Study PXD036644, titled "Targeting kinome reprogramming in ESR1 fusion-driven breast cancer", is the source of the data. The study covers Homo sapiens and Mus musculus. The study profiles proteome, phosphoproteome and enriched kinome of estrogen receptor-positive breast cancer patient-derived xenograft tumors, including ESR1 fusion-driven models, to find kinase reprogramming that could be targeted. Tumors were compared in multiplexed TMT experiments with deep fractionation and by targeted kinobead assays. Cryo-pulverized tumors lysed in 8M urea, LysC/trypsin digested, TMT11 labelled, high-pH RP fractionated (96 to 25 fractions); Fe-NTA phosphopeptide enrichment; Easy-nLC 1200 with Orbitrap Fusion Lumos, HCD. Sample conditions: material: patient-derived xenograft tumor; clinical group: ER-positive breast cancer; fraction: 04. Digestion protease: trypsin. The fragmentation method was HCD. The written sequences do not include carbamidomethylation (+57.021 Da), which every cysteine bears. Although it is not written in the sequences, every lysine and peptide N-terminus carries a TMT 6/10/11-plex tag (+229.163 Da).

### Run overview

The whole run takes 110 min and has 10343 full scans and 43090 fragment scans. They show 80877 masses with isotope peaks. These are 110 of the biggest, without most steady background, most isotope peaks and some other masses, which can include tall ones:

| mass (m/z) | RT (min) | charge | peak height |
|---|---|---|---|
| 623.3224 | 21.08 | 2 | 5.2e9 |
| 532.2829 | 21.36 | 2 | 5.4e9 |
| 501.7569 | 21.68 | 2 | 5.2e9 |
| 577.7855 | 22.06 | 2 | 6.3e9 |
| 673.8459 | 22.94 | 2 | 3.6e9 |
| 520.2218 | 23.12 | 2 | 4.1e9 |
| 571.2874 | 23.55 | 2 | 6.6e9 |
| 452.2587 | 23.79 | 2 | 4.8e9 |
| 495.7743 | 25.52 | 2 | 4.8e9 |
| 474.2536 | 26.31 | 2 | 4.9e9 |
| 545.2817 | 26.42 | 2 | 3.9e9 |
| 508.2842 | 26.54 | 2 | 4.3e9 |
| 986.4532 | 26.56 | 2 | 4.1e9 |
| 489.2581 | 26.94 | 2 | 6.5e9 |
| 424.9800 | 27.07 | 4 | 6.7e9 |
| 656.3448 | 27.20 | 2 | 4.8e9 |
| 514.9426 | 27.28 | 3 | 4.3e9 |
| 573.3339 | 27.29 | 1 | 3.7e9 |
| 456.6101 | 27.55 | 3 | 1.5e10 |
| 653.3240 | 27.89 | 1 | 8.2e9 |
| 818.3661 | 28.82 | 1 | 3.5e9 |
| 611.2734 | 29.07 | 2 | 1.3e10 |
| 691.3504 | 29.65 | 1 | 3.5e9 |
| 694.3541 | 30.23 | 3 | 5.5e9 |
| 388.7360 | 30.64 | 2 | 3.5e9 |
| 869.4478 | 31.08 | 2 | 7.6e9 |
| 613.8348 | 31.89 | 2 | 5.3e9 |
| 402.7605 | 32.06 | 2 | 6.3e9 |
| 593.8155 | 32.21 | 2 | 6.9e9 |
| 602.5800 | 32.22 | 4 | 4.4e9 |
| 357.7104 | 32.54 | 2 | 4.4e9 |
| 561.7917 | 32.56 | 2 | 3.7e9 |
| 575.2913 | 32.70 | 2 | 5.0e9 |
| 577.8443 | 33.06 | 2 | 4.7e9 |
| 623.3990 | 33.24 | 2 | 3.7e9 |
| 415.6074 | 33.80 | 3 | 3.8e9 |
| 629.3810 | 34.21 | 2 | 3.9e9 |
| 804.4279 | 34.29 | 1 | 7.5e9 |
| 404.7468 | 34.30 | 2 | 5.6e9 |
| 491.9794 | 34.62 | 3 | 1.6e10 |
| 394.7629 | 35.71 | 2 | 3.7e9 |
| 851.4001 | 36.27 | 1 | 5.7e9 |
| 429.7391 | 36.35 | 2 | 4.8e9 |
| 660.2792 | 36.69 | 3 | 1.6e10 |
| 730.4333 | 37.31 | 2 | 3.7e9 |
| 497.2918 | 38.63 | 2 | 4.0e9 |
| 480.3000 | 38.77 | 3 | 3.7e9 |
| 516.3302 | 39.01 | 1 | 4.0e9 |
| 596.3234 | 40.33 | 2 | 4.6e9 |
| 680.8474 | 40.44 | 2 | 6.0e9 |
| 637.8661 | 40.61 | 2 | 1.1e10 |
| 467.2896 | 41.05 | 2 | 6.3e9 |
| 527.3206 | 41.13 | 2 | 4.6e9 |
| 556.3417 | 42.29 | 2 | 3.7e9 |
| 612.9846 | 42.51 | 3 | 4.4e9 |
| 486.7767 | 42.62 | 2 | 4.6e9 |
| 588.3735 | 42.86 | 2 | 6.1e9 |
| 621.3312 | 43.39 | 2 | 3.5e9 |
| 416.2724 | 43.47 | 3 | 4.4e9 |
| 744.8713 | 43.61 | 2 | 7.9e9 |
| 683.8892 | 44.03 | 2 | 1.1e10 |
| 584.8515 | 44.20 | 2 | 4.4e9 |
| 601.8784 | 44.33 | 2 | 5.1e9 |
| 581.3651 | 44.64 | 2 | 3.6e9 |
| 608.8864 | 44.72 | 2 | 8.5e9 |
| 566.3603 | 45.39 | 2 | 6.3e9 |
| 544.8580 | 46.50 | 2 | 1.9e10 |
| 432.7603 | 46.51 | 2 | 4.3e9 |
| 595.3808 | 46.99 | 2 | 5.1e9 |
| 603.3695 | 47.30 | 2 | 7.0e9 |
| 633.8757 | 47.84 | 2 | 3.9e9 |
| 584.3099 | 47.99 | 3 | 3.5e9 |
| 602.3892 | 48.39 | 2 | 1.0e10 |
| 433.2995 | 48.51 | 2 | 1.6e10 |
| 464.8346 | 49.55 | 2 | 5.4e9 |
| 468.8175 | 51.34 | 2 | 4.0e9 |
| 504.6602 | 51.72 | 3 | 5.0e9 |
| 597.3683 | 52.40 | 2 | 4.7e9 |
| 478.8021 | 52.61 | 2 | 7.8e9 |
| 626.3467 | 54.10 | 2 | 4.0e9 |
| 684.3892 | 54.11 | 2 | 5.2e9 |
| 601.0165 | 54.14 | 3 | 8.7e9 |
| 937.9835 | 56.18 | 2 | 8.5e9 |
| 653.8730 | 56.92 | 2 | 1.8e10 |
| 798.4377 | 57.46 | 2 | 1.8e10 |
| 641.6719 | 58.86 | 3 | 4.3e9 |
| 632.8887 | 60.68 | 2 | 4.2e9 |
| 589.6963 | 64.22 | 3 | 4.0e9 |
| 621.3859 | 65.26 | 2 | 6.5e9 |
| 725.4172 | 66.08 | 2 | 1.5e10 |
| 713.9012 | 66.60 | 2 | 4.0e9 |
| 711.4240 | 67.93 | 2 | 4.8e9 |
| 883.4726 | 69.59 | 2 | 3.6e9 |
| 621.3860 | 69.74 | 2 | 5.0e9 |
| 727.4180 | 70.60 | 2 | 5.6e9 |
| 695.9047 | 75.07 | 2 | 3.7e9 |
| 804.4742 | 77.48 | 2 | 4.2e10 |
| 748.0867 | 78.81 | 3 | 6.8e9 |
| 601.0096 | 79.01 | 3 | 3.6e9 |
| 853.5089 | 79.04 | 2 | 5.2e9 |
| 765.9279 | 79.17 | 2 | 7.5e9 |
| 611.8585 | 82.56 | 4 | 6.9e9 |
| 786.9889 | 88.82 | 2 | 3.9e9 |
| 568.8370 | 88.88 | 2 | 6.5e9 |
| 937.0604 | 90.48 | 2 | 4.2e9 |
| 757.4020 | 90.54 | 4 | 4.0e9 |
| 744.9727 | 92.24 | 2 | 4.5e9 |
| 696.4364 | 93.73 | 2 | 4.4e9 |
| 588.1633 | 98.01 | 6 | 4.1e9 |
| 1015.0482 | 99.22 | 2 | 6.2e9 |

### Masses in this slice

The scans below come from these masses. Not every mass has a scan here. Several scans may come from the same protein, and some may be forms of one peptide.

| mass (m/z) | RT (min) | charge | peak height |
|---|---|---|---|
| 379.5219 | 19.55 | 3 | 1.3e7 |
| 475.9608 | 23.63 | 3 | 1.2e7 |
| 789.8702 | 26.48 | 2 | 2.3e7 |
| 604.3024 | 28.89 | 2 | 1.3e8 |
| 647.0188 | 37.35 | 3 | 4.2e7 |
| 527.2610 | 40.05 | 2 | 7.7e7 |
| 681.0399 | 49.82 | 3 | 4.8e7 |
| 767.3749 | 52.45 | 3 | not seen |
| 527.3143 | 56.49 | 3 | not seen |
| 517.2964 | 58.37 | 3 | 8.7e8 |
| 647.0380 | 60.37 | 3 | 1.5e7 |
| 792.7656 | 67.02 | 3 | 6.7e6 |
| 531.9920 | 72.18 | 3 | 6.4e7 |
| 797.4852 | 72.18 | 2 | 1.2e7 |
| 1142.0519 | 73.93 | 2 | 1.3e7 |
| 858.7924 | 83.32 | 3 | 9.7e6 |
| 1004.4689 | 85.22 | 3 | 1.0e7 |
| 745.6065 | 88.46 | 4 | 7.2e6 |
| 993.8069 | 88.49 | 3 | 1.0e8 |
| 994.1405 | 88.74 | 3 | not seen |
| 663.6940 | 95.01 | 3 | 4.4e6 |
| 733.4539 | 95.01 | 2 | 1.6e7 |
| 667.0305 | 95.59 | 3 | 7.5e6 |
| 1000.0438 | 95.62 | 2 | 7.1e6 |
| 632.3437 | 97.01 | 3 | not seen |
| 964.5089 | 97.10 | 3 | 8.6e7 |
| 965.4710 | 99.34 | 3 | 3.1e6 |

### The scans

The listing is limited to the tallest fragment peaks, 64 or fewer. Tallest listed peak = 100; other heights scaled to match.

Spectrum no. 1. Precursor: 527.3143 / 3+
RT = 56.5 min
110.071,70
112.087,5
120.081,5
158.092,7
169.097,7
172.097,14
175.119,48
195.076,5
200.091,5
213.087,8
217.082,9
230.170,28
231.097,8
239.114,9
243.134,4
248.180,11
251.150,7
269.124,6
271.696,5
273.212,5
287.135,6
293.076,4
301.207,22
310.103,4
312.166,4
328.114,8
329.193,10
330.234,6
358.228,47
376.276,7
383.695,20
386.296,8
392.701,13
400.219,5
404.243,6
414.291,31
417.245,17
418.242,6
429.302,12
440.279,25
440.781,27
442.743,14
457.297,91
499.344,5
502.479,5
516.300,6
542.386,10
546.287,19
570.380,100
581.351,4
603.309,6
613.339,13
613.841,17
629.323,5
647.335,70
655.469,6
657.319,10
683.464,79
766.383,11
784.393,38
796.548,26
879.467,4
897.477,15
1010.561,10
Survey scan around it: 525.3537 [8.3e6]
Explained peaks:
- y1, 175.119
- y3, 417.245
- y4, 546.287
- y5, 647.335
- y6, 784.393
- y6²⁺, 392.701
- y7, 897.477
- y8, 1010.561
- b1, 358.228
- b2, 457.297
- b3, 570.380
- b4, 683.464
- b5, 796.548
- y1-NH3, 158.092
- y2-NH3, 287.135
- y3-NH3, 400.219
- y5-H2O, 629.323
- y6-H2O, 766.383
- y6-H2O²⁺, 383.695
- y7-H2O, 879.467
- a1, 330.234
- a2, 429.302
- a3, 542.386
- a4, 655.469
- internal-TE-H2O, 213.087
- internal-TE, 231.097
- internal-HT, 239.114
- internal-EL, 243.134
- internal-LH, 251.150
- Imm-H, 110.071
- Imm-R-NH3, 112.087
- tag ion, 230.170
Peptide: QVILLHTELER (99%)
From: Dephospho-CoA kinase domain-containing protein (DCAKD, Q8WVC6, Homo sapiens)

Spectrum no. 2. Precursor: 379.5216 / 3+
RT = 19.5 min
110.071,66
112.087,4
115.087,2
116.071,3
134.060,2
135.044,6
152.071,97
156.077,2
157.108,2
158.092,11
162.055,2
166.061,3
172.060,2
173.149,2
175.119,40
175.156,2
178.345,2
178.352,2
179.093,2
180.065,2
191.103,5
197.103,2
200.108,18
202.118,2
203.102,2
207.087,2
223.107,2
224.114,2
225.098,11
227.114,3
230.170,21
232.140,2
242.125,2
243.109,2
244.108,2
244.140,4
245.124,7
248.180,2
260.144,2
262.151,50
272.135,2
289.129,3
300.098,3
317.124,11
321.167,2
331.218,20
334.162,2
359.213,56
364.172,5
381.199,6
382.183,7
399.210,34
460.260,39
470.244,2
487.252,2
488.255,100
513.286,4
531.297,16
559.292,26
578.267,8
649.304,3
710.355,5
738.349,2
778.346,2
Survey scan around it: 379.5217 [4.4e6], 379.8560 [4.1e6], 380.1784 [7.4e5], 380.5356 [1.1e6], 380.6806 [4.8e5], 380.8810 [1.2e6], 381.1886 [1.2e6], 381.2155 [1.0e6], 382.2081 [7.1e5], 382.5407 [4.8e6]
Explained peaks: none
Peptide: not identified

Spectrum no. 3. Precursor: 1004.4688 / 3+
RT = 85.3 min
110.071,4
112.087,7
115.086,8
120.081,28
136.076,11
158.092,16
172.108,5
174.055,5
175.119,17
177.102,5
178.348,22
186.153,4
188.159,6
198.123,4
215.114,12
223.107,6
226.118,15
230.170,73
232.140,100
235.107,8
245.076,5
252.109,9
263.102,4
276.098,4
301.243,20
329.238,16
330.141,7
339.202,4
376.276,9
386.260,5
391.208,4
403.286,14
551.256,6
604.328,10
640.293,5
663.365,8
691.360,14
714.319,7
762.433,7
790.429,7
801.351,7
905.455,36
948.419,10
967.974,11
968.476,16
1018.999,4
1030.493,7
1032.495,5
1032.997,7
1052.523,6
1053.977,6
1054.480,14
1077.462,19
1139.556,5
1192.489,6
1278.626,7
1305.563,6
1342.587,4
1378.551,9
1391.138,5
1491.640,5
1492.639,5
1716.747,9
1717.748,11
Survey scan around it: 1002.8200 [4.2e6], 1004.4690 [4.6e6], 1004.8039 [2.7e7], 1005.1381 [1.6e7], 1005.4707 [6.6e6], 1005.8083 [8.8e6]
Explained peaks:
- y1, 175.119
- y2, 232.140
- y5, 551.256
- y6, 714.319
- y7, 801.351
- y8, 948.419
- y9, 1077.462
- y10, 1192.489
- y12, 1378.551
- y13, 1491.640
- y15, 1716.747
- y18²⁺, 1053.977
- b1, 329.238
- b2, 386.260
- b3, 604.328
- b4, 691.360
- b5, 790.429
- b6, 905.455
- b7, 1052.523
- b8, 1139.556
- b15²⁺, 967.974
- b16²⁺, 1032.495
- y1-NH3, 158.092
- y2-NH3, 215.114
- y3-NH3, 330.141
- b9-NH3, 1278.626
- a1, 301.243
- a4, 663.365
- a5, 762.433
- internal-PQ-CO, 198.123
- internal-PQ, 226.118
- internal-FS, 235.107
- internal-ED, 245.076
- internal-DF, 263.102
- internal-GW[+31.9898], 276.098
- internal-PQL, 339.202
- internal-FSR, 391.208
- internal-PQLGED, 640.293
- Imm-R-NH3, 112.087
- Imm-F, 120.081
- Imm-Y, 136.076
- tag ion, 230.170
- b15²⁺ iso1, 968.476
- b16²⁺ iso1, 1032.997
- y18²⁺ iso1, 1054.480
- y13 iso1, 1492.639
- y15 iso1, 1717.748
Peptide: VGW[+31.9898]SVDFSRPQLGEDEFSYGFDGR (90%)
From: Heterogeneous nuclear ribonucleoprotein U-like protein 2 (HNRNPUL2, Q1KMD3, Homo sapiens)

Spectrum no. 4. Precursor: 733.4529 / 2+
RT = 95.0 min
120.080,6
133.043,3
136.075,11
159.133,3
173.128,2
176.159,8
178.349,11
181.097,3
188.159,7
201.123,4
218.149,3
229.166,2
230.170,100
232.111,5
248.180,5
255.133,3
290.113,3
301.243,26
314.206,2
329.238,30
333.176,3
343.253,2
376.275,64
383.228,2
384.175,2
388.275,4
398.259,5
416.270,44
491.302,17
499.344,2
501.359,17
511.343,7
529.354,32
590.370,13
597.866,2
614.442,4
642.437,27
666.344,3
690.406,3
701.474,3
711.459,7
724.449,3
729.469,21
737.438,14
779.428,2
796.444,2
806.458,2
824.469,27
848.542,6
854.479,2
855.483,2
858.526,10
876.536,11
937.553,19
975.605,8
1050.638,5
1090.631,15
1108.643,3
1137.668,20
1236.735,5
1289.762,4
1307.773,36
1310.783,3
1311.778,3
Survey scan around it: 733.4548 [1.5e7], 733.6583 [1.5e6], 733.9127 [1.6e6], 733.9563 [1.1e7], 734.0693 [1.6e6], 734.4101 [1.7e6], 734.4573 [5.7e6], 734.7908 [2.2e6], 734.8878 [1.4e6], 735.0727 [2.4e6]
Explained peaks:
- y1, 376.275
- y4, 824.469
- y5, 937.553
- y6, 1050.638
- y7, 1137.668
- b1, 329.238
- b2, 416.270
- b3, 529.354
- b4, 642.437
- b7, 1090.631
- y4-H2O, 806.458
- b2-H2O, 398.259
- b3-H2O, 511.343
- a1, 301.243
- a2, 388.275
- a3, 501.359
- a4, 614.442
- prec-H2O²⁺, 724.449
- internal-SL-CO, 173.128
- internal-SL, 201.123
- internal-SLL, 314.206
- Imm-Y, 136.075
- tag ion, 230.170
Peptide: VSLLEYRK (85%); anything else (15%)
From: Inactive histone-lysine N-methyltransferase 2E (KMT2E, Q8IZD2, Homo sapiens) (or a close relative)

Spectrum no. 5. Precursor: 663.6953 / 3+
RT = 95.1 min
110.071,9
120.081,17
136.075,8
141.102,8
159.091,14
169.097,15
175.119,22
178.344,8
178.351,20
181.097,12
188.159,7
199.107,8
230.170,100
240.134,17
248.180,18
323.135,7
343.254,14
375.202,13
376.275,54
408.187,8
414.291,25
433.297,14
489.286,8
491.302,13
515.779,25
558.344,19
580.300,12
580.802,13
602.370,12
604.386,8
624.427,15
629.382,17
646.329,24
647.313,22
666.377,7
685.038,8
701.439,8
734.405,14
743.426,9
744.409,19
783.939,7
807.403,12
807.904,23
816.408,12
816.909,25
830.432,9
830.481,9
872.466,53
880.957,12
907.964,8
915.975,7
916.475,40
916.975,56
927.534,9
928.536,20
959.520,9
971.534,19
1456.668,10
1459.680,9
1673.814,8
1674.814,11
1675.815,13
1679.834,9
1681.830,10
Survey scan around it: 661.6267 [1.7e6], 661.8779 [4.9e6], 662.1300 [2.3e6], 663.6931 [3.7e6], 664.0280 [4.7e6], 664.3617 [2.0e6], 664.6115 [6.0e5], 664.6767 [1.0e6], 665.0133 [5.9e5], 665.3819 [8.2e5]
Explained peaks: none
Peptide: no confident match

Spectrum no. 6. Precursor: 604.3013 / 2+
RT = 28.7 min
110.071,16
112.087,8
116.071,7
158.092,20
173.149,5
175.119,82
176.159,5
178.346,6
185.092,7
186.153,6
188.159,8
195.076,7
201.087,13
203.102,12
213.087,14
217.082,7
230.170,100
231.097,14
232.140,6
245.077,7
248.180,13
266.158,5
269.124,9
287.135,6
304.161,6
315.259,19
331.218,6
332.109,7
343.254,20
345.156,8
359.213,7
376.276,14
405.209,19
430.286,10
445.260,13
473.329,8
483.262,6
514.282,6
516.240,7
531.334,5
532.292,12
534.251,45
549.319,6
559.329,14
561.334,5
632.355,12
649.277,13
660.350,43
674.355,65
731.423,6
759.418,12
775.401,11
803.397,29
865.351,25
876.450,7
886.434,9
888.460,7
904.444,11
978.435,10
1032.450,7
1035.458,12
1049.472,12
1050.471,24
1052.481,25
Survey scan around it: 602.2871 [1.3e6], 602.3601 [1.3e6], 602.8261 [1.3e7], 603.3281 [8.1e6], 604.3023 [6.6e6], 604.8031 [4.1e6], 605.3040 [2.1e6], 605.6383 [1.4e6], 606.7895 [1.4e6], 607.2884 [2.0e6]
Explained peaks:
- y1, 175.119
- y2, 304.161
- y3, 405.209
- y4, 534.251
- y5, 649.277
- y7, 865.351
- b1, 343.254
- b2, 430.286
- b3, 559.329
- b4, 674.355
- b5, 803.397
- b6, 904.444
- y1-NH3, 158.092
- y2-NH3, 287.135
- y4-H2O, 516.240
- b6-H2O, 886.434
- a1, 315.259
- a3, 531.334
- a5, 775.401
- a6, 876.450
- internal-ET-CO, 203.102
- internal-ET-H2O, 213.087
- internal-SE, 217.082
- internal-ET, 231.097
- internal-ED, 245.077
- internal-SED, 332.109
- Imm-R-NH3, 112.087
- tag ion, 230.170
Peptide: ISEDETER (99%)
From: Apoptotic chromatin condensation inducer in the nucleus (ACIN1, Q9UKV3, Homo sapiens)

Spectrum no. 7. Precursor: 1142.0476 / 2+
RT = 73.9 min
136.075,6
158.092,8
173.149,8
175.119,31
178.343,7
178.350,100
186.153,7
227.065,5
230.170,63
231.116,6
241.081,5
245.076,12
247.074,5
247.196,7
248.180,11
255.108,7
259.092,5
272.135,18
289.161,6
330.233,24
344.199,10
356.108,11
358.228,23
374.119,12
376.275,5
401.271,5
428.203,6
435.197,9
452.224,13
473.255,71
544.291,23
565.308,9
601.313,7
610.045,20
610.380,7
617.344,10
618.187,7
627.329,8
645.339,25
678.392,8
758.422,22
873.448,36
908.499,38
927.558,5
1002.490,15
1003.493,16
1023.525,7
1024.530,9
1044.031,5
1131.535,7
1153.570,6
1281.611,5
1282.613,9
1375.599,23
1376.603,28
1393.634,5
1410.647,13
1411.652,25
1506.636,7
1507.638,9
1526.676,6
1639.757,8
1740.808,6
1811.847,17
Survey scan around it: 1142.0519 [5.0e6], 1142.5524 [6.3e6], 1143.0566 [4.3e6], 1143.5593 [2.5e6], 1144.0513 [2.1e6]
Explained peaks:
- y1, 175.119
- y2, 289.161
- y3, 452.224
- y4, 565.308
- y5, 678.392
- y7, 908.499
- y8, 1023.525
- y10, 1281.611
- y11, 1410.647
- b1, 358.228
- b2, 473.255
- b3, 544.291
- b4, 645.339
- b5, 758.422
- b6, 873.448
- b7, 1002.490
- b8, 1131.535
- b10, 1375.599
- b11, 1506.636
- y1-NH3, 158.092
- y2-NH3, 272.135
- y3-NH3, 435.197
- y11-NH3, 1393.634
- b4-H2O, 627.329
- a1, 330.233
- a4, 617.344
- internal-DE-H2O, 227.065
- internal-MV, 231.116
- internal-EE-H2O, 241.081
- internal-DE, 245.076
- internal-DM, 247.074
- internal-EE, 259.092
- internal-MVI, 344.199
- internal-DEE-H2O, 356.108
- internal-DEE, 374.119
- Imm-Y, 136.075
- tag ion, 230.170
- b7 iso1, 1003.493
- b10 iso1, 1376.603
- b11 iso1, 1507.638
Peptide: QDATLDEEEDMVIIYNR (99%)
From: Heparan sulfate 2-O-sulfotransferase 1 (HS2ST1, Q7LGA3, Homo sapiens)

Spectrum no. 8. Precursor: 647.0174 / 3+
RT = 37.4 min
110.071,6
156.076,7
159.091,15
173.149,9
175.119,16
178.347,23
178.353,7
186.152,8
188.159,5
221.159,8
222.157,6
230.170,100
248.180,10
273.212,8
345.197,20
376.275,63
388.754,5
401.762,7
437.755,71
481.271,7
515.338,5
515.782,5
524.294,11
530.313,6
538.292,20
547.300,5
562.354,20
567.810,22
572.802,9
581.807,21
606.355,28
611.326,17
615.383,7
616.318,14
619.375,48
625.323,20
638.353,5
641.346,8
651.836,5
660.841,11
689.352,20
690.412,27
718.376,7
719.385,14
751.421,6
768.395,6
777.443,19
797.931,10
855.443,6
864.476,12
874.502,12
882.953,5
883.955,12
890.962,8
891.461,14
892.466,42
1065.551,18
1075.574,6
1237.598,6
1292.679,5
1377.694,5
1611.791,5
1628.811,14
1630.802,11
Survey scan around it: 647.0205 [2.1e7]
Explained peaks:
- y1, 376.275
- y2, 562.354
- y3, 619.375
- y4, 690.412
- y5, 777.443
- y6, 864.476
- y8, 1065.551
- y10, 1237.598
- y11²⁺, 797.931
- b1, 345.197
- b4, 874.502
- b4²⁺, 437.755
- b5²⁺, 481.271
- b6, 1075.574
- b6²⁺, 538.292
- b7²⁺, 581.807
- b8²⁺, 625.323
- b9²⁺, 660.841
- b10, 1377.694
- b10²⁺, 689.352
- b7-H2O²⁺, 572.802
- b8-H2O²⁺, 616.318
- b9-H2O²⁺, 651.836
- prec-NH3³⁺, 641.346
- internal-KGD, 530.313
- Imm-W, 159.091
- tag ion, 230.170
Peptide: DKGDSNSSAGWK (99%)
From: Forkhead box protein O1 (FOXO1, Q12778, Homo sapiens) (or a close relative)

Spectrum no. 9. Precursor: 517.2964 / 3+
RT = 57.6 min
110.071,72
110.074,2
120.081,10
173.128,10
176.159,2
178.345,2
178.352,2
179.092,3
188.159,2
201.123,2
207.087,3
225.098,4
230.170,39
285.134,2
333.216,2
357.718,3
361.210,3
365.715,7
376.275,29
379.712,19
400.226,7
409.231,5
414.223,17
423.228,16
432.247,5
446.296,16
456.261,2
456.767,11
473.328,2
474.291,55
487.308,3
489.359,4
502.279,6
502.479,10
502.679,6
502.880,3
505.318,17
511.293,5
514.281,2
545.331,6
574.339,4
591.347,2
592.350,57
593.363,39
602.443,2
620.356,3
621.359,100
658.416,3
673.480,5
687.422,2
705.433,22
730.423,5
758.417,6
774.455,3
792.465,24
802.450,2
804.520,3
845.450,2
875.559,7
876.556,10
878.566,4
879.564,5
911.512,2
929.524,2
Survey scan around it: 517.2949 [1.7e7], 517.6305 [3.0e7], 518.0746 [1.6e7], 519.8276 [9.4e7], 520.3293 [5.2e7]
Explained peaks:
- y1, 376.275
- y2, 505.318
- y3, 592.350
- y4, 705.433
- y5, 792.465
- y6, 929.524
- b2, 474.291
- b3, 621.359
- b4, 758.417
- b4²⁺, 379.712
- b5, 845.450
- b5²⁺, 423.228
- y2-H2O, 487.308
- y3-H2O, 574.339
- y4-H2O, 687.422
- y5-H2O, 774.455
- y6-H2O, 911.512
- y6-H2O²⁺, 456.261
- b5-H2O²⁺, 414.223
- b7-H2O²⁺, 514.281
- a2, 446.296
- a3, 593.363
- a4, 730.423
- prec-H2O³⁺, 511.293
- internal-SL-CO, 173.128
- internal-SL, 201.123
- internal-HS-H2O, 207.087
- internal-HS, 225.098
- internal-FH, 285.134
- Imm-H, 110.071
- Imm-F, 120.081
- tag ion, 230.170
Peptide: PFFHSLSEK (99%)
From: Thioredoxin (TXN, P10599, Homo sapiens)

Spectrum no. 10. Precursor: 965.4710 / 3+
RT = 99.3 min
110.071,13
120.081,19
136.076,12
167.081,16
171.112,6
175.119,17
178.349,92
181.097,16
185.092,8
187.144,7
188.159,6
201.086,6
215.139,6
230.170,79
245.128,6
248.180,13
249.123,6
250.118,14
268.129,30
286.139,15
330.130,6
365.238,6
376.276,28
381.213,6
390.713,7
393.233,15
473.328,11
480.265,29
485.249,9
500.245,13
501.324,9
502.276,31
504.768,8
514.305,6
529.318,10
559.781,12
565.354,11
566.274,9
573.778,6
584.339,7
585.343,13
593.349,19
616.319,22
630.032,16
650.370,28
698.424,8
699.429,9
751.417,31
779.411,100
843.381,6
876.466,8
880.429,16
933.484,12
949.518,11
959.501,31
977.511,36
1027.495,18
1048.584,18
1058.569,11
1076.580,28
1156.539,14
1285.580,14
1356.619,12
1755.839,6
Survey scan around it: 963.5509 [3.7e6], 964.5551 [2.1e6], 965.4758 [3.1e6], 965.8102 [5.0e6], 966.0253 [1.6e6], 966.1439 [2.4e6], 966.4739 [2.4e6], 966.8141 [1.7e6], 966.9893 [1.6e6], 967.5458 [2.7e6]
Explained peaks:
- y1, 175.119
- y4, 566.274
- y6, 843.381
- b1, 393.233
- b2, 480.265
- b3, 593.349
- b4, 650.370
- b5, 779.411
- b6, 876.466
- b7, 977.511
- b8, 1076.580
- y4-CH4SO, 502.276
- y5-CH4SO, 616.319
- y7-CH4SO, 880.429
- y8-CH4SO, 1027.495
- y9-CH4SO, 1156.539
- y10-CH4SO, 1285.580
- y11-CH4SO, 1356.619
- b7-H2O, 959.501
- b8-H2O, 1058.569
- a1, 365.238
- a3, 565.354
- a5, 751.417
- a7, 949.518
- a8, 1048.584
- internal-PST-H2O, 268.129
- internal-PST, 286.139
- internal-AEE, 330.130
- Imm-F, 120.081
- Imm-Y, 136.076
- tag ion, 230.170
Peptide: YSIGEPTVPSTLAEEFTYNPFM[+15.9949]R (99%)
From: Hydroxyacylglutathione hydrolase, mitochondrial (HAGH, Q16775, Homo sapiens)

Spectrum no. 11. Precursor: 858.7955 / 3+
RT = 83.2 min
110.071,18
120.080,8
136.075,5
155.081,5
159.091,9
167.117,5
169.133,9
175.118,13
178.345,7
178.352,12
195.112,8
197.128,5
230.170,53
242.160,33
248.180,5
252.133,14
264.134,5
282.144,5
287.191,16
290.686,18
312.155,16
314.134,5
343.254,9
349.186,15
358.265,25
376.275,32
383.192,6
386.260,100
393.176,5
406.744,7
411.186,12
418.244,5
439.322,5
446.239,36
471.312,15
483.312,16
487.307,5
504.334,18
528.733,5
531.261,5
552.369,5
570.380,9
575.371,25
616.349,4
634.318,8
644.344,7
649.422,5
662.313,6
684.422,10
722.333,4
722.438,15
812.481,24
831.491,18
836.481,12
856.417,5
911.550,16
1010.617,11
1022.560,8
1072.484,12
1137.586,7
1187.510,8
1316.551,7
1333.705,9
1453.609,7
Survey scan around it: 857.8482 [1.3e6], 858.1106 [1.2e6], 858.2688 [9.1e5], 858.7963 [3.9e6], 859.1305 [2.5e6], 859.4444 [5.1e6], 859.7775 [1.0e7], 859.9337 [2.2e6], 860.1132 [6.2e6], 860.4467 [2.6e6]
Explained peaks:
- y1, 376.275
- y2, 504.334
- y3, 575.371
- y4, 722.438
- y5, 836.481
- y6, 1022.560
- y7, 1137.586
- y9, 1333.705
- b1, 287.191
- b2, 386.260
- b3, 483.312
- b7, 831.491
- y2-NH3, 487.307
- a2, 358.265
- internal-PPG, 252.133
- internal-PPS-H2O, 264.134
- internal-PPS, 282.144
- internal-PVD, 312.155
- internal-PSE, 314.134
- internal-PPPG, 349.186
- internal-PPSE, 411.186
- internal-PPPPG, 446.239
- Imm-F, 120.080
- Imm-W, 159.091
- tag ion, 230.170
Peptide: GVPPPPGPPSEPVDWNFAQK (99%)
From: Kinesin-like protein KIF1C (KIF1C, O43896, Homo sapiens)
Likely co-fragmented peptide: LQVNQVVIHEDFIQSCFDR/3 at m/z 859.44, with y1 175.118, b2 471.312, b3 570.380, b4 684.422, b5 812.481, b6 911.550, b7 1010.617, y8 1072.484, y9 1187.510, y10 1316.551, y11 1453.609

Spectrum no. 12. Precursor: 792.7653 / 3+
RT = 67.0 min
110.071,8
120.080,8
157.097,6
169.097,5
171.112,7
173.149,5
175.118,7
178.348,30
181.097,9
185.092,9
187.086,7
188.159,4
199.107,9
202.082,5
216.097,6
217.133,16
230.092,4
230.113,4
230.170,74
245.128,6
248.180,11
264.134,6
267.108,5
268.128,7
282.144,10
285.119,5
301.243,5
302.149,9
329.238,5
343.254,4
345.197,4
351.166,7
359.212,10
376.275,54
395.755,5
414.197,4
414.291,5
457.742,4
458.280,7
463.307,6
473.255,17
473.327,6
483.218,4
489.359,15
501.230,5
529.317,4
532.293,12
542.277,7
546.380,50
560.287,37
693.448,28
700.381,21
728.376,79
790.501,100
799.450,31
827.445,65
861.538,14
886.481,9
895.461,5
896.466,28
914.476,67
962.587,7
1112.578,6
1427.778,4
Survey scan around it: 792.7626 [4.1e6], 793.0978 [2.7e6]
Explained peaks:
- y1, 376.275
- y2, 489.359
- y3, 546.380
- y4, 693.448
- y5, 790.501
- y5²⁺, 395.755
- y6, 861.538
- y7, 962.587
- b1, 359.212
- b2, 473.255
- b3, 560.287
- b5, 728.376
- b6, 827.445
- b7, 914.476
- b9, 1112.578
- b3-H2O, 542.277
- b7-H2O, 896.466
- a3, 532.293
- a5, 700.381
- a6, 799.450
- a7, 886.481
- internal-SP-CO, 157.097
- internal-PA, 169.097
- internal-AV, 171.112
- internal-PT-H2O, 181.097
- internal-SP, 185.092
- internal-PT, 199.107
- internal-NS, 202.082
- internal-TN, 216.097
- internal-PF-CO, 217.133
- internal-PF, 245.128
- internal-PFG, 302.149
- internal-PTTN, 414.197
- internal-PTTNS, 501.230
- Imm-F, 120.080
- tag ion, 230.170
Peptide: ENSPAVSPTTNSTAPFGLK (99%)
From: Leucine-rich repeat and calponin homology domain-containing protein 1 (LRCH1, Q9Y2L9, Homo sapiens)

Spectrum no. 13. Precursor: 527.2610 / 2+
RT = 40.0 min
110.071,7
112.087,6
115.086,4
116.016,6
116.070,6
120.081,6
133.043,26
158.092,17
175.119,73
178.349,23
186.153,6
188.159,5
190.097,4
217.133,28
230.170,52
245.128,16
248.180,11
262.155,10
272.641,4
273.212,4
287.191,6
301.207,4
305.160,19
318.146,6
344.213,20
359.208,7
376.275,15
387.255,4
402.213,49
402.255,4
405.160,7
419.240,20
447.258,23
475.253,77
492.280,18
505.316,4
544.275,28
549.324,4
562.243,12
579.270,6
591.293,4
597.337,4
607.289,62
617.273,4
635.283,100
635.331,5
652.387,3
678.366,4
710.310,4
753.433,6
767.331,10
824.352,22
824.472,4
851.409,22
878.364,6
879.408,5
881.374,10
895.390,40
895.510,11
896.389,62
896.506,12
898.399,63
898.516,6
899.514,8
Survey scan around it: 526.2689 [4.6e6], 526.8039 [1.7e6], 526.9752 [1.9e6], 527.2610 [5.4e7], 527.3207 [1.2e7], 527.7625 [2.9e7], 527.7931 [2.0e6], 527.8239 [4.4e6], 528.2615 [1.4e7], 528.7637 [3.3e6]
Explained peaks:
- y1, 175.119
- y3, 419.240
- y4, 579.270
- y5, 710.310
- y6, 767.331
- b1, 287.191
- b2, 344.213
- b3, 475.253
- b4, 635.283
- b6, 879.408
- y1-NH3, 158.092
- y2-NH3, 305.160
- y3-NH3, 402.213
- y4-NH3, 562.243
- b4-H2O, 617.273
- a3, 447.258
- a4, 607.289
- a6, 851.409
- internal-PF-CO, 217.133
- internal-PF, 245.128
- internal-CPF, 405.160
- Imm-R-NH3, 112.087
- Imm-F, 120.081
- Imm-C(cam), 133.043
- tag ion, 230.170
Peptide: GGMCPFR (99%)
From: Cleavage and polyadenylation specificity factor subunit 4 (CPSF4, O95639, Homo sapiens)

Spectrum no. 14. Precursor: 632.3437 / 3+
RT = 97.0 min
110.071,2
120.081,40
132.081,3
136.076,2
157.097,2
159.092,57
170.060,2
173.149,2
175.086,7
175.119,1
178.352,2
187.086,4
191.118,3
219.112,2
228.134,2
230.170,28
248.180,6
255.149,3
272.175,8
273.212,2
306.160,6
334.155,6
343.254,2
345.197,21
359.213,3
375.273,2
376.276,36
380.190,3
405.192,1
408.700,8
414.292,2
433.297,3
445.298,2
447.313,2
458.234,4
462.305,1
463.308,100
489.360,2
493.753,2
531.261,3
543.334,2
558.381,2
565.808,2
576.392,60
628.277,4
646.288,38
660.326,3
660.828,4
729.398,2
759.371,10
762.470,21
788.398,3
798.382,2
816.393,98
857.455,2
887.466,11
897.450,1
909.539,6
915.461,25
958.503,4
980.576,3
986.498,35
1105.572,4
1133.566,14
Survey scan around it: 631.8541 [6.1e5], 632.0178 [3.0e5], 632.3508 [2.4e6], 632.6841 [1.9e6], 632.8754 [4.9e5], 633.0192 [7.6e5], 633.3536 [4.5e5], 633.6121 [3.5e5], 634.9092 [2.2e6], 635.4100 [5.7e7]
Explained peaks:
- y1, 376.276
- y2, 463.308
- y3, 576.392
- y4, 762.470
- y5, 909.539
- y6, 980.576
- b1, 345.197
- b3, 531.261
- b4, 646.288
- b5, 759.371
- b6, 816.393
- b7, 915.461
- b8, 986.498
- b9, 1133.566
- y2-H2O, 445.298
- y3-H2O, 558.381
- b4-H2O, 628.277
- b6-H2O, 798.382
- b7-H2O, 897.450
- a6, 788.398
- a7, 887.466
- a8, 958.503
- a9, 1105.572
- internal-GV, 157.097
- internal-AF-CO, 191.118
- internal-AF, 219.112
- internal-GVA, 228.134
- internal-FW-CO, 306.160
- internal-FW, 334.155
- internal-AFW, 405.192
- Imm-F, 120.081
- Imm-W, 159.092
- tag ion, 230.170
Peptide: N[+0.9840]GEDLGVAFWISK (90%)
From: Heterogeneous nuclear ribonucleoprotein U-like protein 2 (HNRNPUL2, Q1KMD3, Homo sapiens)

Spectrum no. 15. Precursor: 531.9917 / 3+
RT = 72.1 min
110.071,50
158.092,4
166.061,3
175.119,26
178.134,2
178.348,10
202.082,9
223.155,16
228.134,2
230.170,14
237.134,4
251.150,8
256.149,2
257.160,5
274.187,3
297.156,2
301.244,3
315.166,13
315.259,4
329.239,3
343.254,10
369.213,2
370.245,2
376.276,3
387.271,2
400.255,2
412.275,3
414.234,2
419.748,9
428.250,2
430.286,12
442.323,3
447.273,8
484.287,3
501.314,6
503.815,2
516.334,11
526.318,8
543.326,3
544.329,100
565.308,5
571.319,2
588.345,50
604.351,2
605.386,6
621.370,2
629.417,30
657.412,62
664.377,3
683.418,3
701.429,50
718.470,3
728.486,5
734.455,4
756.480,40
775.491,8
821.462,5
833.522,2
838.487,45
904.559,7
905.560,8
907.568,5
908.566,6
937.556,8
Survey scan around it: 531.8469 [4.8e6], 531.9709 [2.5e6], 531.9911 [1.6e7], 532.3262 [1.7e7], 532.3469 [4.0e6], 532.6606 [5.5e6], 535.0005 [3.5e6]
Explained peaks:
- y1, 175.119
- y2, 274.187
- y3, 387.271
- y4, 501.314
- y5, 588.345
- y6, 701.429
- y7, 838.487
- y7²⁺, 419.748
- y8, 937.556
- b1, 343.254
- b2, 430.286
- b3, 544.329
- b4, 657.412
- b5, 756.480
- b6²⁺, 447.273
- b7²⁺, 503.815
- b9²⁺, 604.351
- y1-NH3, 158.092
- y2-NH3, 257.160
- y3-NH3, 370.245
- y4-NH3, 484.287
- y5-NH3, 571.319
- y6-H2O, 683.418
- y7-NH3, 821.462
- b2-H2O, 412.275
- a1, 315.259
- a3, 516.334
- a4, 629.417
- a5, 728.486
- prec-NH3³⁺, 526.318
- internal-SN, 202.082
- internal-HI-CO, 223.155
- internal-NI, 228.134
- internal-VH, 237.134
- internal-HI, 251.150
- internal-SNI-H2O, 297.156
- internal-SNI, 315.166
- internal-SNIV, 414.234
- internal-ISNL, 428.250
- Imm-H, 110.071
- tag ion, 230.170
Peptide: ISNIVHISNLVR (99%)
From: Apoptotic chromatin condensation inducer in the nucleus (ACIN1, Q9UKV3, Homo sapiens)

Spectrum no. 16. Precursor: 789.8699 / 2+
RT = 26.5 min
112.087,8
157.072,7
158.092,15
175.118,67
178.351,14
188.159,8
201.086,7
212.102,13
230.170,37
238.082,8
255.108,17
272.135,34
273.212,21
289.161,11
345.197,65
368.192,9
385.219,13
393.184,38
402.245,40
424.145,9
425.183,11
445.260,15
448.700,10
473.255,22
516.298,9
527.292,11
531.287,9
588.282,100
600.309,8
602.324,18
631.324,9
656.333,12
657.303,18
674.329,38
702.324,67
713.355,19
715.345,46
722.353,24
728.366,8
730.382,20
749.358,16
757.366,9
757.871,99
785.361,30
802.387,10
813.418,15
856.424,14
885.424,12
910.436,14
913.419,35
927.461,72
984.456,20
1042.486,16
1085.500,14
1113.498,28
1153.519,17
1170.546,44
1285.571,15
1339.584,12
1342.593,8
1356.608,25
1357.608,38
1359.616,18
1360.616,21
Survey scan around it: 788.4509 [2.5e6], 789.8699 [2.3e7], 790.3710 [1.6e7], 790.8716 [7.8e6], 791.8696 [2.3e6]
Explained peaks:
- y1, 175.118
- y2, 289.161
- y3, 402.245
- y4, 531.287
- y5, 602.324
- y6, 730.382
- b1, 345.197
- b2, 473.255
- b3, 588.282
- b4, 702.324
- y1-NH3, 158.092
- y2-NH3, 272.135
- y3-NH3, 385.219
- y6-NH3, 713.355
- y7-CH4SO, 813.418
- y8-CH4SO, 927.461
- y9-CH4SO, 1042.486
- y10-CH4SO, 1170.546
- b5-CH4SO, 785.361
- b6-CH4SO, 913.419
- b7-CH4SO, 984.456
- b8-CH4SO, 1113.498
- a2, 445.260
- a4, 674.329
- prec-CH4SO²⁺, 757.871
- Imm-R-NH3, 112.087
- tag ion, 230.170
Peptide: DQDNM[+15.9949]QAELNR (99%)
From: Kinesin-1 heavy chain (KIF5B, P33176, Homo sapiens)

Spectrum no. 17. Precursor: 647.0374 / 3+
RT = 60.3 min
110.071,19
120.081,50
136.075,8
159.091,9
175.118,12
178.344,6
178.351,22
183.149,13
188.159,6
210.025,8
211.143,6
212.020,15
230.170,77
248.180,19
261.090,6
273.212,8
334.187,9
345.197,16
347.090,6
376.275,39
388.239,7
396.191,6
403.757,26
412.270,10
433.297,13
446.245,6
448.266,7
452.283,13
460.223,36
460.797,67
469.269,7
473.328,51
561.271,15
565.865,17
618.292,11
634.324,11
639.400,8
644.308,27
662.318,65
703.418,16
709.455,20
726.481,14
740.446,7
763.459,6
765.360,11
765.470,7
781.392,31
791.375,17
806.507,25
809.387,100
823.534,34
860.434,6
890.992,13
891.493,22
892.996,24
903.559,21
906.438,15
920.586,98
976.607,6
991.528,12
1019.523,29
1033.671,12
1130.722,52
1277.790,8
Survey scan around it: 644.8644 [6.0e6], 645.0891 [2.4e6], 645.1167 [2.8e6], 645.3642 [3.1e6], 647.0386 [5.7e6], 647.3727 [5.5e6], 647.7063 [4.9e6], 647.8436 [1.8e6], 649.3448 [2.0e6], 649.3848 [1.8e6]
Explained peaks:
- y1, 376.275
- y2, 473.328
- y4, 726.481
- y5, 823.534
- y5²⁺, 412.270
- y6, 920.586
- y6²⁺, 460.797
- y7, 1033.671
- y8, 1130.722
- y8²⁺, 565.865
- y9, 1277.790
- y9²⁺, 639.400
- y11²⁺, 740.446
- b1, 345.197
- b2, 460.223
- b3, 561.271
- b4, 662.318
- b5, 809.387
- b6, 906.438
- b7, 1019.523
- y4-NH3, 709.455
- y5-NH3, 806.507
- y5-NH3²⁺, 403.757
- y6-NH3, 903.559
- y6-NH3²⁺, 452.283
- b4-H2O, 644.308
- b5-H2O, 791.375
- a4, 634.324
- a5, 781.392
- a7, 991.528
- internal-PL-CO, 183.149
- internal-PL, 211.143
- internal-PPPR, 448.266
- Imm-F, 120.081
- tag ion, 230.170
Peptide: DDTTFPLPPPRPK (99%)
From: ADP-ribosylation factor-binding protein GGA1 (GGA1, Q9UJY5, Homo sapiens)

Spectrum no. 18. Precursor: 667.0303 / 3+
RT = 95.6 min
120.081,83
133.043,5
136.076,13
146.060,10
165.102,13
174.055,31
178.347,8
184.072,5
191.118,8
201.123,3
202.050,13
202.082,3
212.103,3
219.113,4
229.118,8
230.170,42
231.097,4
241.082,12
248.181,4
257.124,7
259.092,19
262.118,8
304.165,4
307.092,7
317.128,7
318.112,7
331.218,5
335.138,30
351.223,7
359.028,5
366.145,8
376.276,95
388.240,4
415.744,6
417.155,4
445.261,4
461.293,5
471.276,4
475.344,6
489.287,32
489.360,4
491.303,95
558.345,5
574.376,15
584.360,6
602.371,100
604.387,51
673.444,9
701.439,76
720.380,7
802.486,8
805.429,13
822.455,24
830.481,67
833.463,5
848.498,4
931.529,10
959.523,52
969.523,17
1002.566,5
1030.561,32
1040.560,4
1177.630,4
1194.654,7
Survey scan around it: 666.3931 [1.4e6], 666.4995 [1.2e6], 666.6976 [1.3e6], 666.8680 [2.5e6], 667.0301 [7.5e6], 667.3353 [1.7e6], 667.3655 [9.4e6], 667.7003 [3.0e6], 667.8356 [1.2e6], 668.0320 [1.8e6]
Explained peaks:
- y1, 376.276
- y2, 491.303
- y3, 604.387
- y4, 822.455
- y5, 969.523
- y6, 1040.560
- b1, 331.218
- b2, 388.240
- b3, 489.287
- b4, 602.371
- b5, 701.439
- b6, 830.481
- b7, 959.523
- b8, 1030.561
- b9, 1177.630
- y4-NH3, 805.429
- b3-H2O, 471.276
- b4-H2O, 584.360
- a3, 461.293
- a4, 574.376
- a5, 673.444
- a6, 802.486
- a7, 931.529
- a8, 1002.566
- internal-AF-CO, 191.118
- internal-VE-CO, 201.123
- internal-AF, 219.113
- internal-VE, 229.118
- internal-EE-CO, 231.097
- internal-EE-H2O, 241.082
- internal-EE, 259.092
- internal-FW[+31.9898], 366.145
- Imm-F, 120.081
- tag ion, 230.170
Peptide: TGTLVEEAFW[+31.9898]IDK (90%)
From: Apoptotic chromatin condensation inducer in the nucleus (ACIN1, Q9UKV3, Homo sapiens)

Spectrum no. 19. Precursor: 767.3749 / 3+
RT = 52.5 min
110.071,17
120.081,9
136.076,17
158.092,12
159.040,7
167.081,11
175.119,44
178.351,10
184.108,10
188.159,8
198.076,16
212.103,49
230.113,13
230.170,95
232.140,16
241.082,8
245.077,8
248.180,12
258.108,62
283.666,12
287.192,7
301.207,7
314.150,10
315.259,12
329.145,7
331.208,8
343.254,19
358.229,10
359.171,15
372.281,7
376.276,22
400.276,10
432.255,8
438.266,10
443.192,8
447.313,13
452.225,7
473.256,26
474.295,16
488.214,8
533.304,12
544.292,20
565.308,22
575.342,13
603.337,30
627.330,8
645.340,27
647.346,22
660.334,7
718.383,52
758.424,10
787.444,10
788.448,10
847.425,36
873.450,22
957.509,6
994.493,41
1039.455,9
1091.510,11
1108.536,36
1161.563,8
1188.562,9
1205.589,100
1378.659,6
Explained peaks:
- y1, 175.119
- y3, 452.225
- y4, 565.308
- b1, 358.229
- b2, 473.256
- b3, 544.292
- b4, 645.340
- b5, 758.424
- b6, 873.450
- y1-NH3, 158.092
- b4-H2O, 627.330
- Imm-Y, 136.076
- tag ion, 230.170
Peptide: QDATLDEEEDM[+15.9949]VIIYNR at M+1 (90%)
From: Heparan sulfate 2-O-sulfotransferase 1 (HS2ST1, Q7LGA3, Homo sapiens)

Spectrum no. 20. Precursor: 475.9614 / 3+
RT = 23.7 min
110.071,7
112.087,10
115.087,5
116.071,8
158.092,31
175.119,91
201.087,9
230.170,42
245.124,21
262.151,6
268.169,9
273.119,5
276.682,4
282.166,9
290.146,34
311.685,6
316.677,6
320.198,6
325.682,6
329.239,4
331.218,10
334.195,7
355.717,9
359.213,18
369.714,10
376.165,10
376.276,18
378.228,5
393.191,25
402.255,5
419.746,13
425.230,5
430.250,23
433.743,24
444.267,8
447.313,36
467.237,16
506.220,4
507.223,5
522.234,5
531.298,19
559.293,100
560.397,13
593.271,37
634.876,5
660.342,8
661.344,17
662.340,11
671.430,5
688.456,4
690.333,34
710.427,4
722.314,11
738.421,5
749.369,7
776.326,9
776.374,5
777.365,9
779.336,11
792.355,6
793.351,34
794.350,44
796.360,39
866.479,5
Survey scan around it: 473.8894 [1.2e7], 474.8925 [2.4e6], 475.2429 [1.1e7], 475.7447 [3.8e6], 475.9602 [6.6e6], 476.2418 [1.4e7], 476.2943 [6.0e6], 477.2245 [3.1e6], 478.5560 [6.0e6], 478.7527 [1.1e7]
Explained peaks:
- y1, 376.276
- y2, 447.313
- y3, 560.397
- y4, 688.456
- b4²⁺, 334.195
- b5, 738.421
- b5²⁺, 369.714
- b6, 866.479
- b6²⁺, 433.743
- y4-NH3, 671.430
- b3-NH3²⁺, 282.166
- b4-NH3²⁺, 325.682
- b6-NH3²⁺, 425.230
- a5, 710.427
- Imm-H, 110.071
- Imm-R-NH3, 112.087
- tag ion, 230.170
Peptide: RGHSAQIAK (99%)
From: Kinesin-1 heavy chain (KIF5B, P33176, Homo sapiens) (or a close relative)

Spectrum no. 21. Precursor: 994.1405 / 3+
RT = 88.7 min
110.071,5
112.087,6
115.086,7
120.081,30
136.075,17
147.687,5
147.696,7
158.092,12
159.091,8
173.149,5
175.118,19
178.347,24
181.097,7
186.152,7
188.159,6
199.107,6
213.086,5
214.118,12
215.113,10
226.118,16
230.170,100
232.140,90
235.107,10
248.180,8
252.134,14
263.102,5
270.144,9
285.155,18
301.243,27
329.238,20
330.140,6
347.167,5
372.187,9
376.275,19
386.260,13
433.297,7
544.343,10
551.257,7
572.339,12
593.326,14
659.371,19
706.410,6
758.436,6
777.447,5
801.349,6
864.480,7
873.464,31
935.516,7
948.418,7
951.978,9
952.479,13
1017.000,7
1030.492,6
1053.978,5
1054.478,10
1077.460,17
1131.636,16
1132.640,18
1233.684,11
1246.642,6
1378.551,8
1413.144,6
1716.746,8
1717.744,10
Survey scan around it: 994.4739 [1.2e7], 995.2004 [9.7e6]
Explained peaks:
- y1, 175.118
- y2, 232.140
- y3, 347.167
- y5, 551.257
- y7, 801.349
- y8, 948.418
- y9, 1077.460
- y12, 1378.551
- y15, 1716.746
- y18²⁺, 1053.978
- b1, 329.238
- b2, 386.260
- b3, 572.339
- b4, 659.371
- b5, 758.436
- b6, 873.464
- b15²⁺, 951.978
- y1-NH3, 158.092
- y2-NH3, 215.113
- y3-NH3, 330.140
- b9-NH3, 1246.642
- a1, 301.243
- a3, 544.343
- internal-PQ, 226.118
- internal-FS, 235.107
- internal-DF, 263.102
- Imm-R-NH3, 112.087
- Imm-F, 120.081
- Imm-Y, 136.075
- Imm-W, 159.091
- tag ion, 230.170
- b15²⁺ iso1, 952.479
- y18²⁺ iso1, 1054.478
- y15 iso1, 1717.744
Peptide: VGWSVDFSRPQLGEDEFSYGFDGR at M+1 (90%)
From: Heterogeneous nuclear ribonucleoprotein U-like protein 2 (HNRNPUL2, Q1KMD3, Homo sapiens)

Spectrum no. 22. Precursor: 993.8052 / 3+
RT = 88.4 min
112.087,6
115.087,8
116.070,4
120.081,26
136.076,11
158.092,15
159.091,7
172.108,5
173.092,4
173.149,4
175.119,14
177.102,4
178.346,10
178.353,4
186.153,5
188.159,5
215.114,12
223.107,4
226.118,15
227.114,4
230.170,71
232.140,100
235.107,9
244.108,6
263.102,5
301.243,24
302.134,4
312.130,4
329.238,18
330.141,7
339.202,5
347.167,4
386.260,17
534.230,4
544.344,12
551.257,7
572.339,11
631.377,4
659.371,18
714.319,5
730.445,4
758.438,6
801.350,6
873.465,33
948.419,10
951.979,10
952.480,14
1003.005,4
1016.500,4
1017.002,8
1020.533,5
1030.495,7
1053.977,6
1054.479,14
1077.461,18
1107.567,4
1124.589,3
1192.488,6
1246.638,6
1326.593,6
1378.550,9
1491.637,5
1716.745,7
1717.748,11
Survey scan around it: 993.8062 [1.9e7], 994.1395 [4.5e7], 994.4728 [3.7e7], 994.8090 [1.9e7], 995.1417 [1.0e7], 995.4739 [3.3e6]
Relative to scan 3, the neutral mass is about 31.99 Da lighter. Shared peaks include that scan's y7, y8, y9, y10, y12, y13, y15 and y18²⁺. Shifted by that mass: that scan's b3 to 572.339, b4 to 659.371, b5 to 758.438, b6 to 873.465, b7 to 1020.533.
Explained peaks:
- y1, 175.119
- y2, 232.140
- y3, 347.167
- y5, 551.257
- y6, 714.319
- y7, 801.350
- y8, 948.419
- y9, 1077.461
- y10, 1192.488
- y12, 1378.550
- y13, 1491.637
- y15, 1716.745
- y18²⁺, 1053.977
- b1, 329.238
- b2, 386.260
- b3, 572.339
- b4, 659.371
- b5, 758.438
- b6, 873.465
- b7, 1020.533
- b8, 1107.567
- b15²⁺, 951.979
- b16²⁺, 1016.500
- y1-NH3, 158.092
- y2-NH3, 215.114
- y3-NH3, 330.141
- y5-NH3, 534.230
- b9-NH3, 1246.638
- a1, 301.243
- a3, 544.344
- a4, 631.377
- a5, 730.445
- internal-PQ, 226.118
- internal-FS, 235.107
- internal-GW, 244.108
- internal-DF, 263.102
- internal-SVD, 302.134
- internal-PQL, 339.202
- Imm-R-NH3, 112.087
- Imm-F, 120.081
- Imm-Y, 136.076
- Imm-W, 159.091
- tag ion, 230.170
- b15²⁺ iso1, 952.480
- b16²⁺ iso1, 1017.002
- y18²⁺ iso1, 1054.479
- y15 iso1, 1717.748
Peptide: VGWSVDFSRPQLGEDEFSYGFDGR (99%)
From: Heterogeneous nuclear ribonucleoprotein U-like protein 2 (HNRNPUL2, Q1KMD3, Homo sapiens)

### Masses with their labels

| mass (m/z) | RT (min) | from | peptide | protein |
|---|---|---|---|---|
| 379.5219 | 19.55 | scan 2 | unlabelled | - |
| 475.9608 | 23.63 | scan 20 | RGHSAQIAK | KIF5B (or a close relative) |
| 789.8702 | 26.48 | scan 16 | DQDNM[+15.9949]QAELNR | KIF5B |
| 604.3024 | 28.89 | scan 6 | ISEDETER | ACIN1 |
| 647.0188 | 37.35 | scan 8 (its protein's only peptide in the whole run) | DKGDSNSSAGWK | FOXO1 (or a close relative) (rests on one peptide) |
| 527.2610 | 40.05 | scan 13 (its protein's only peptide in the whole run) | GGMCPFR | CPSF4 (rests on one peptide) |
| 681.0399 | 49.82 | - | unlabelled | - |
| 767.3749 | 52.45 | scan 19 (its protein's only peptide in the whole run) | QDATLDEEEDM[+15.9949]VIIYNR at M+1 | HS2ST1 (rests on one peptide) |
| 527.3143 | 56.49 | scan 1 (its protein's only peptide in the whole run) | QVILLHTELER | DCAKD (rests on one peptide) |
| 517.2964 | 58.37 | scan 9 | PFFHSLSEK | TXN |
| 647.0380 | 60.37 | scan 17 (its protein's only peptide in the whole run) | DDTTFPLPPPRPK | GGA1 (rests on one peptide) |
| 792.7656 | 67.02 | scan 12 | ENSPAVSPTTNSTAPFGLK | LRCH1 |
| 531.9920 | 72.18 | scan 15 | ISNIVHISNLVR | ACIN1 |
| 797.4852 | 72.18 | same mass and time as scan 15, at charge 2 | ISNIVHISNLVR | ACIN1 |
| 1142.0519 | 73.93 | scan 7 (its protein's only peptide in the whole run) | QDATLDEEEDMVIIYNR | HS2ST1 (rests on one peptide) |
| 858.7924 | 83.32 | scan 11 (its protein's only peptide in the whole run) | GVPPPPGPPSEPVDWNFAQK | KIF1C (rests on one peptide) |
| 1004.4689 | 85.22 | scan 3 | VGW[+31.9898]SVDFSRPQLGEDEFSYGFDGR | HNRNPUL2 |
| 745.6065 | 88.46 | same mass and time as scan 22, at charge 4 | VGWSVDFSRPQLGEDEFSYGFDGR | HNRNPUL2 |
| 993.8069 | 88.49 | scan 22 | VGWSVDFSRPQLGEDEFSYGFDGR | HNRNPUL2 |
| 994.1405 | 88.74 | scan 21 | VGWSVDFSRPQLGEDEFSYGFDGR at M+1 | HNRNPUL2 |
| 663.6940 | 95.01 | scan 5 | unlabelled | - |
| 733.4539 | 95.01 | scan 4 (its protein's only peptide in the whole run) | VSLLEYRK | KMT2E (or a close relative) (rests on one peptide) |
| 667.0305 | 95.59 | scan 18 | TGTLVEEAFW[+31.9898]IDK | ACIN1 |
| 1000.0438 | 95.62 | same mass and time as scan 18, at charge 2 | TGTLVEEAFW[+31.9898]IDK | ACIN1 |
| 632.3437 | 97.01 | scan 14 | N[+0.9840]GEDLGVAFWISK | HNRNPUL2 |
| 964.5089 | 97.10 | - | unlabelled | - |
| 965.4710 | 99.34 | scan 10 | YSIGEPTVPSTLAEEFTYNPFM[+15.9949]R | HAGH |

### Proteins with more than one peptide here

- Scans 3, 14, 21 and 22: 2 peptides of Heterogeneous nuclear ribonucleoprotein U-like protein 2 (HNRNPUL2, Q1KMD3, Homo sapiens). These scans cover residues 316-339 and 379-391 of its 747 residues.
- Scans 6, 15 and 18: 3 peptides of Apoptotic chromatin condensation inducer in the nucleus (ACIN1, Q9UKV3, Homo sapiens). These scans cover residues 897-904, 1010-1021 and 1035-1047 of its 1341 residues.
- Scans 16 and 20: 2 peptides of Kinesin-1 heavy chain (KIF5B, P33176, Homo sapiens). These scans cover residues 466-476 and 914-922 of its 963 residues. 1 of the peptides could also come from a close relative.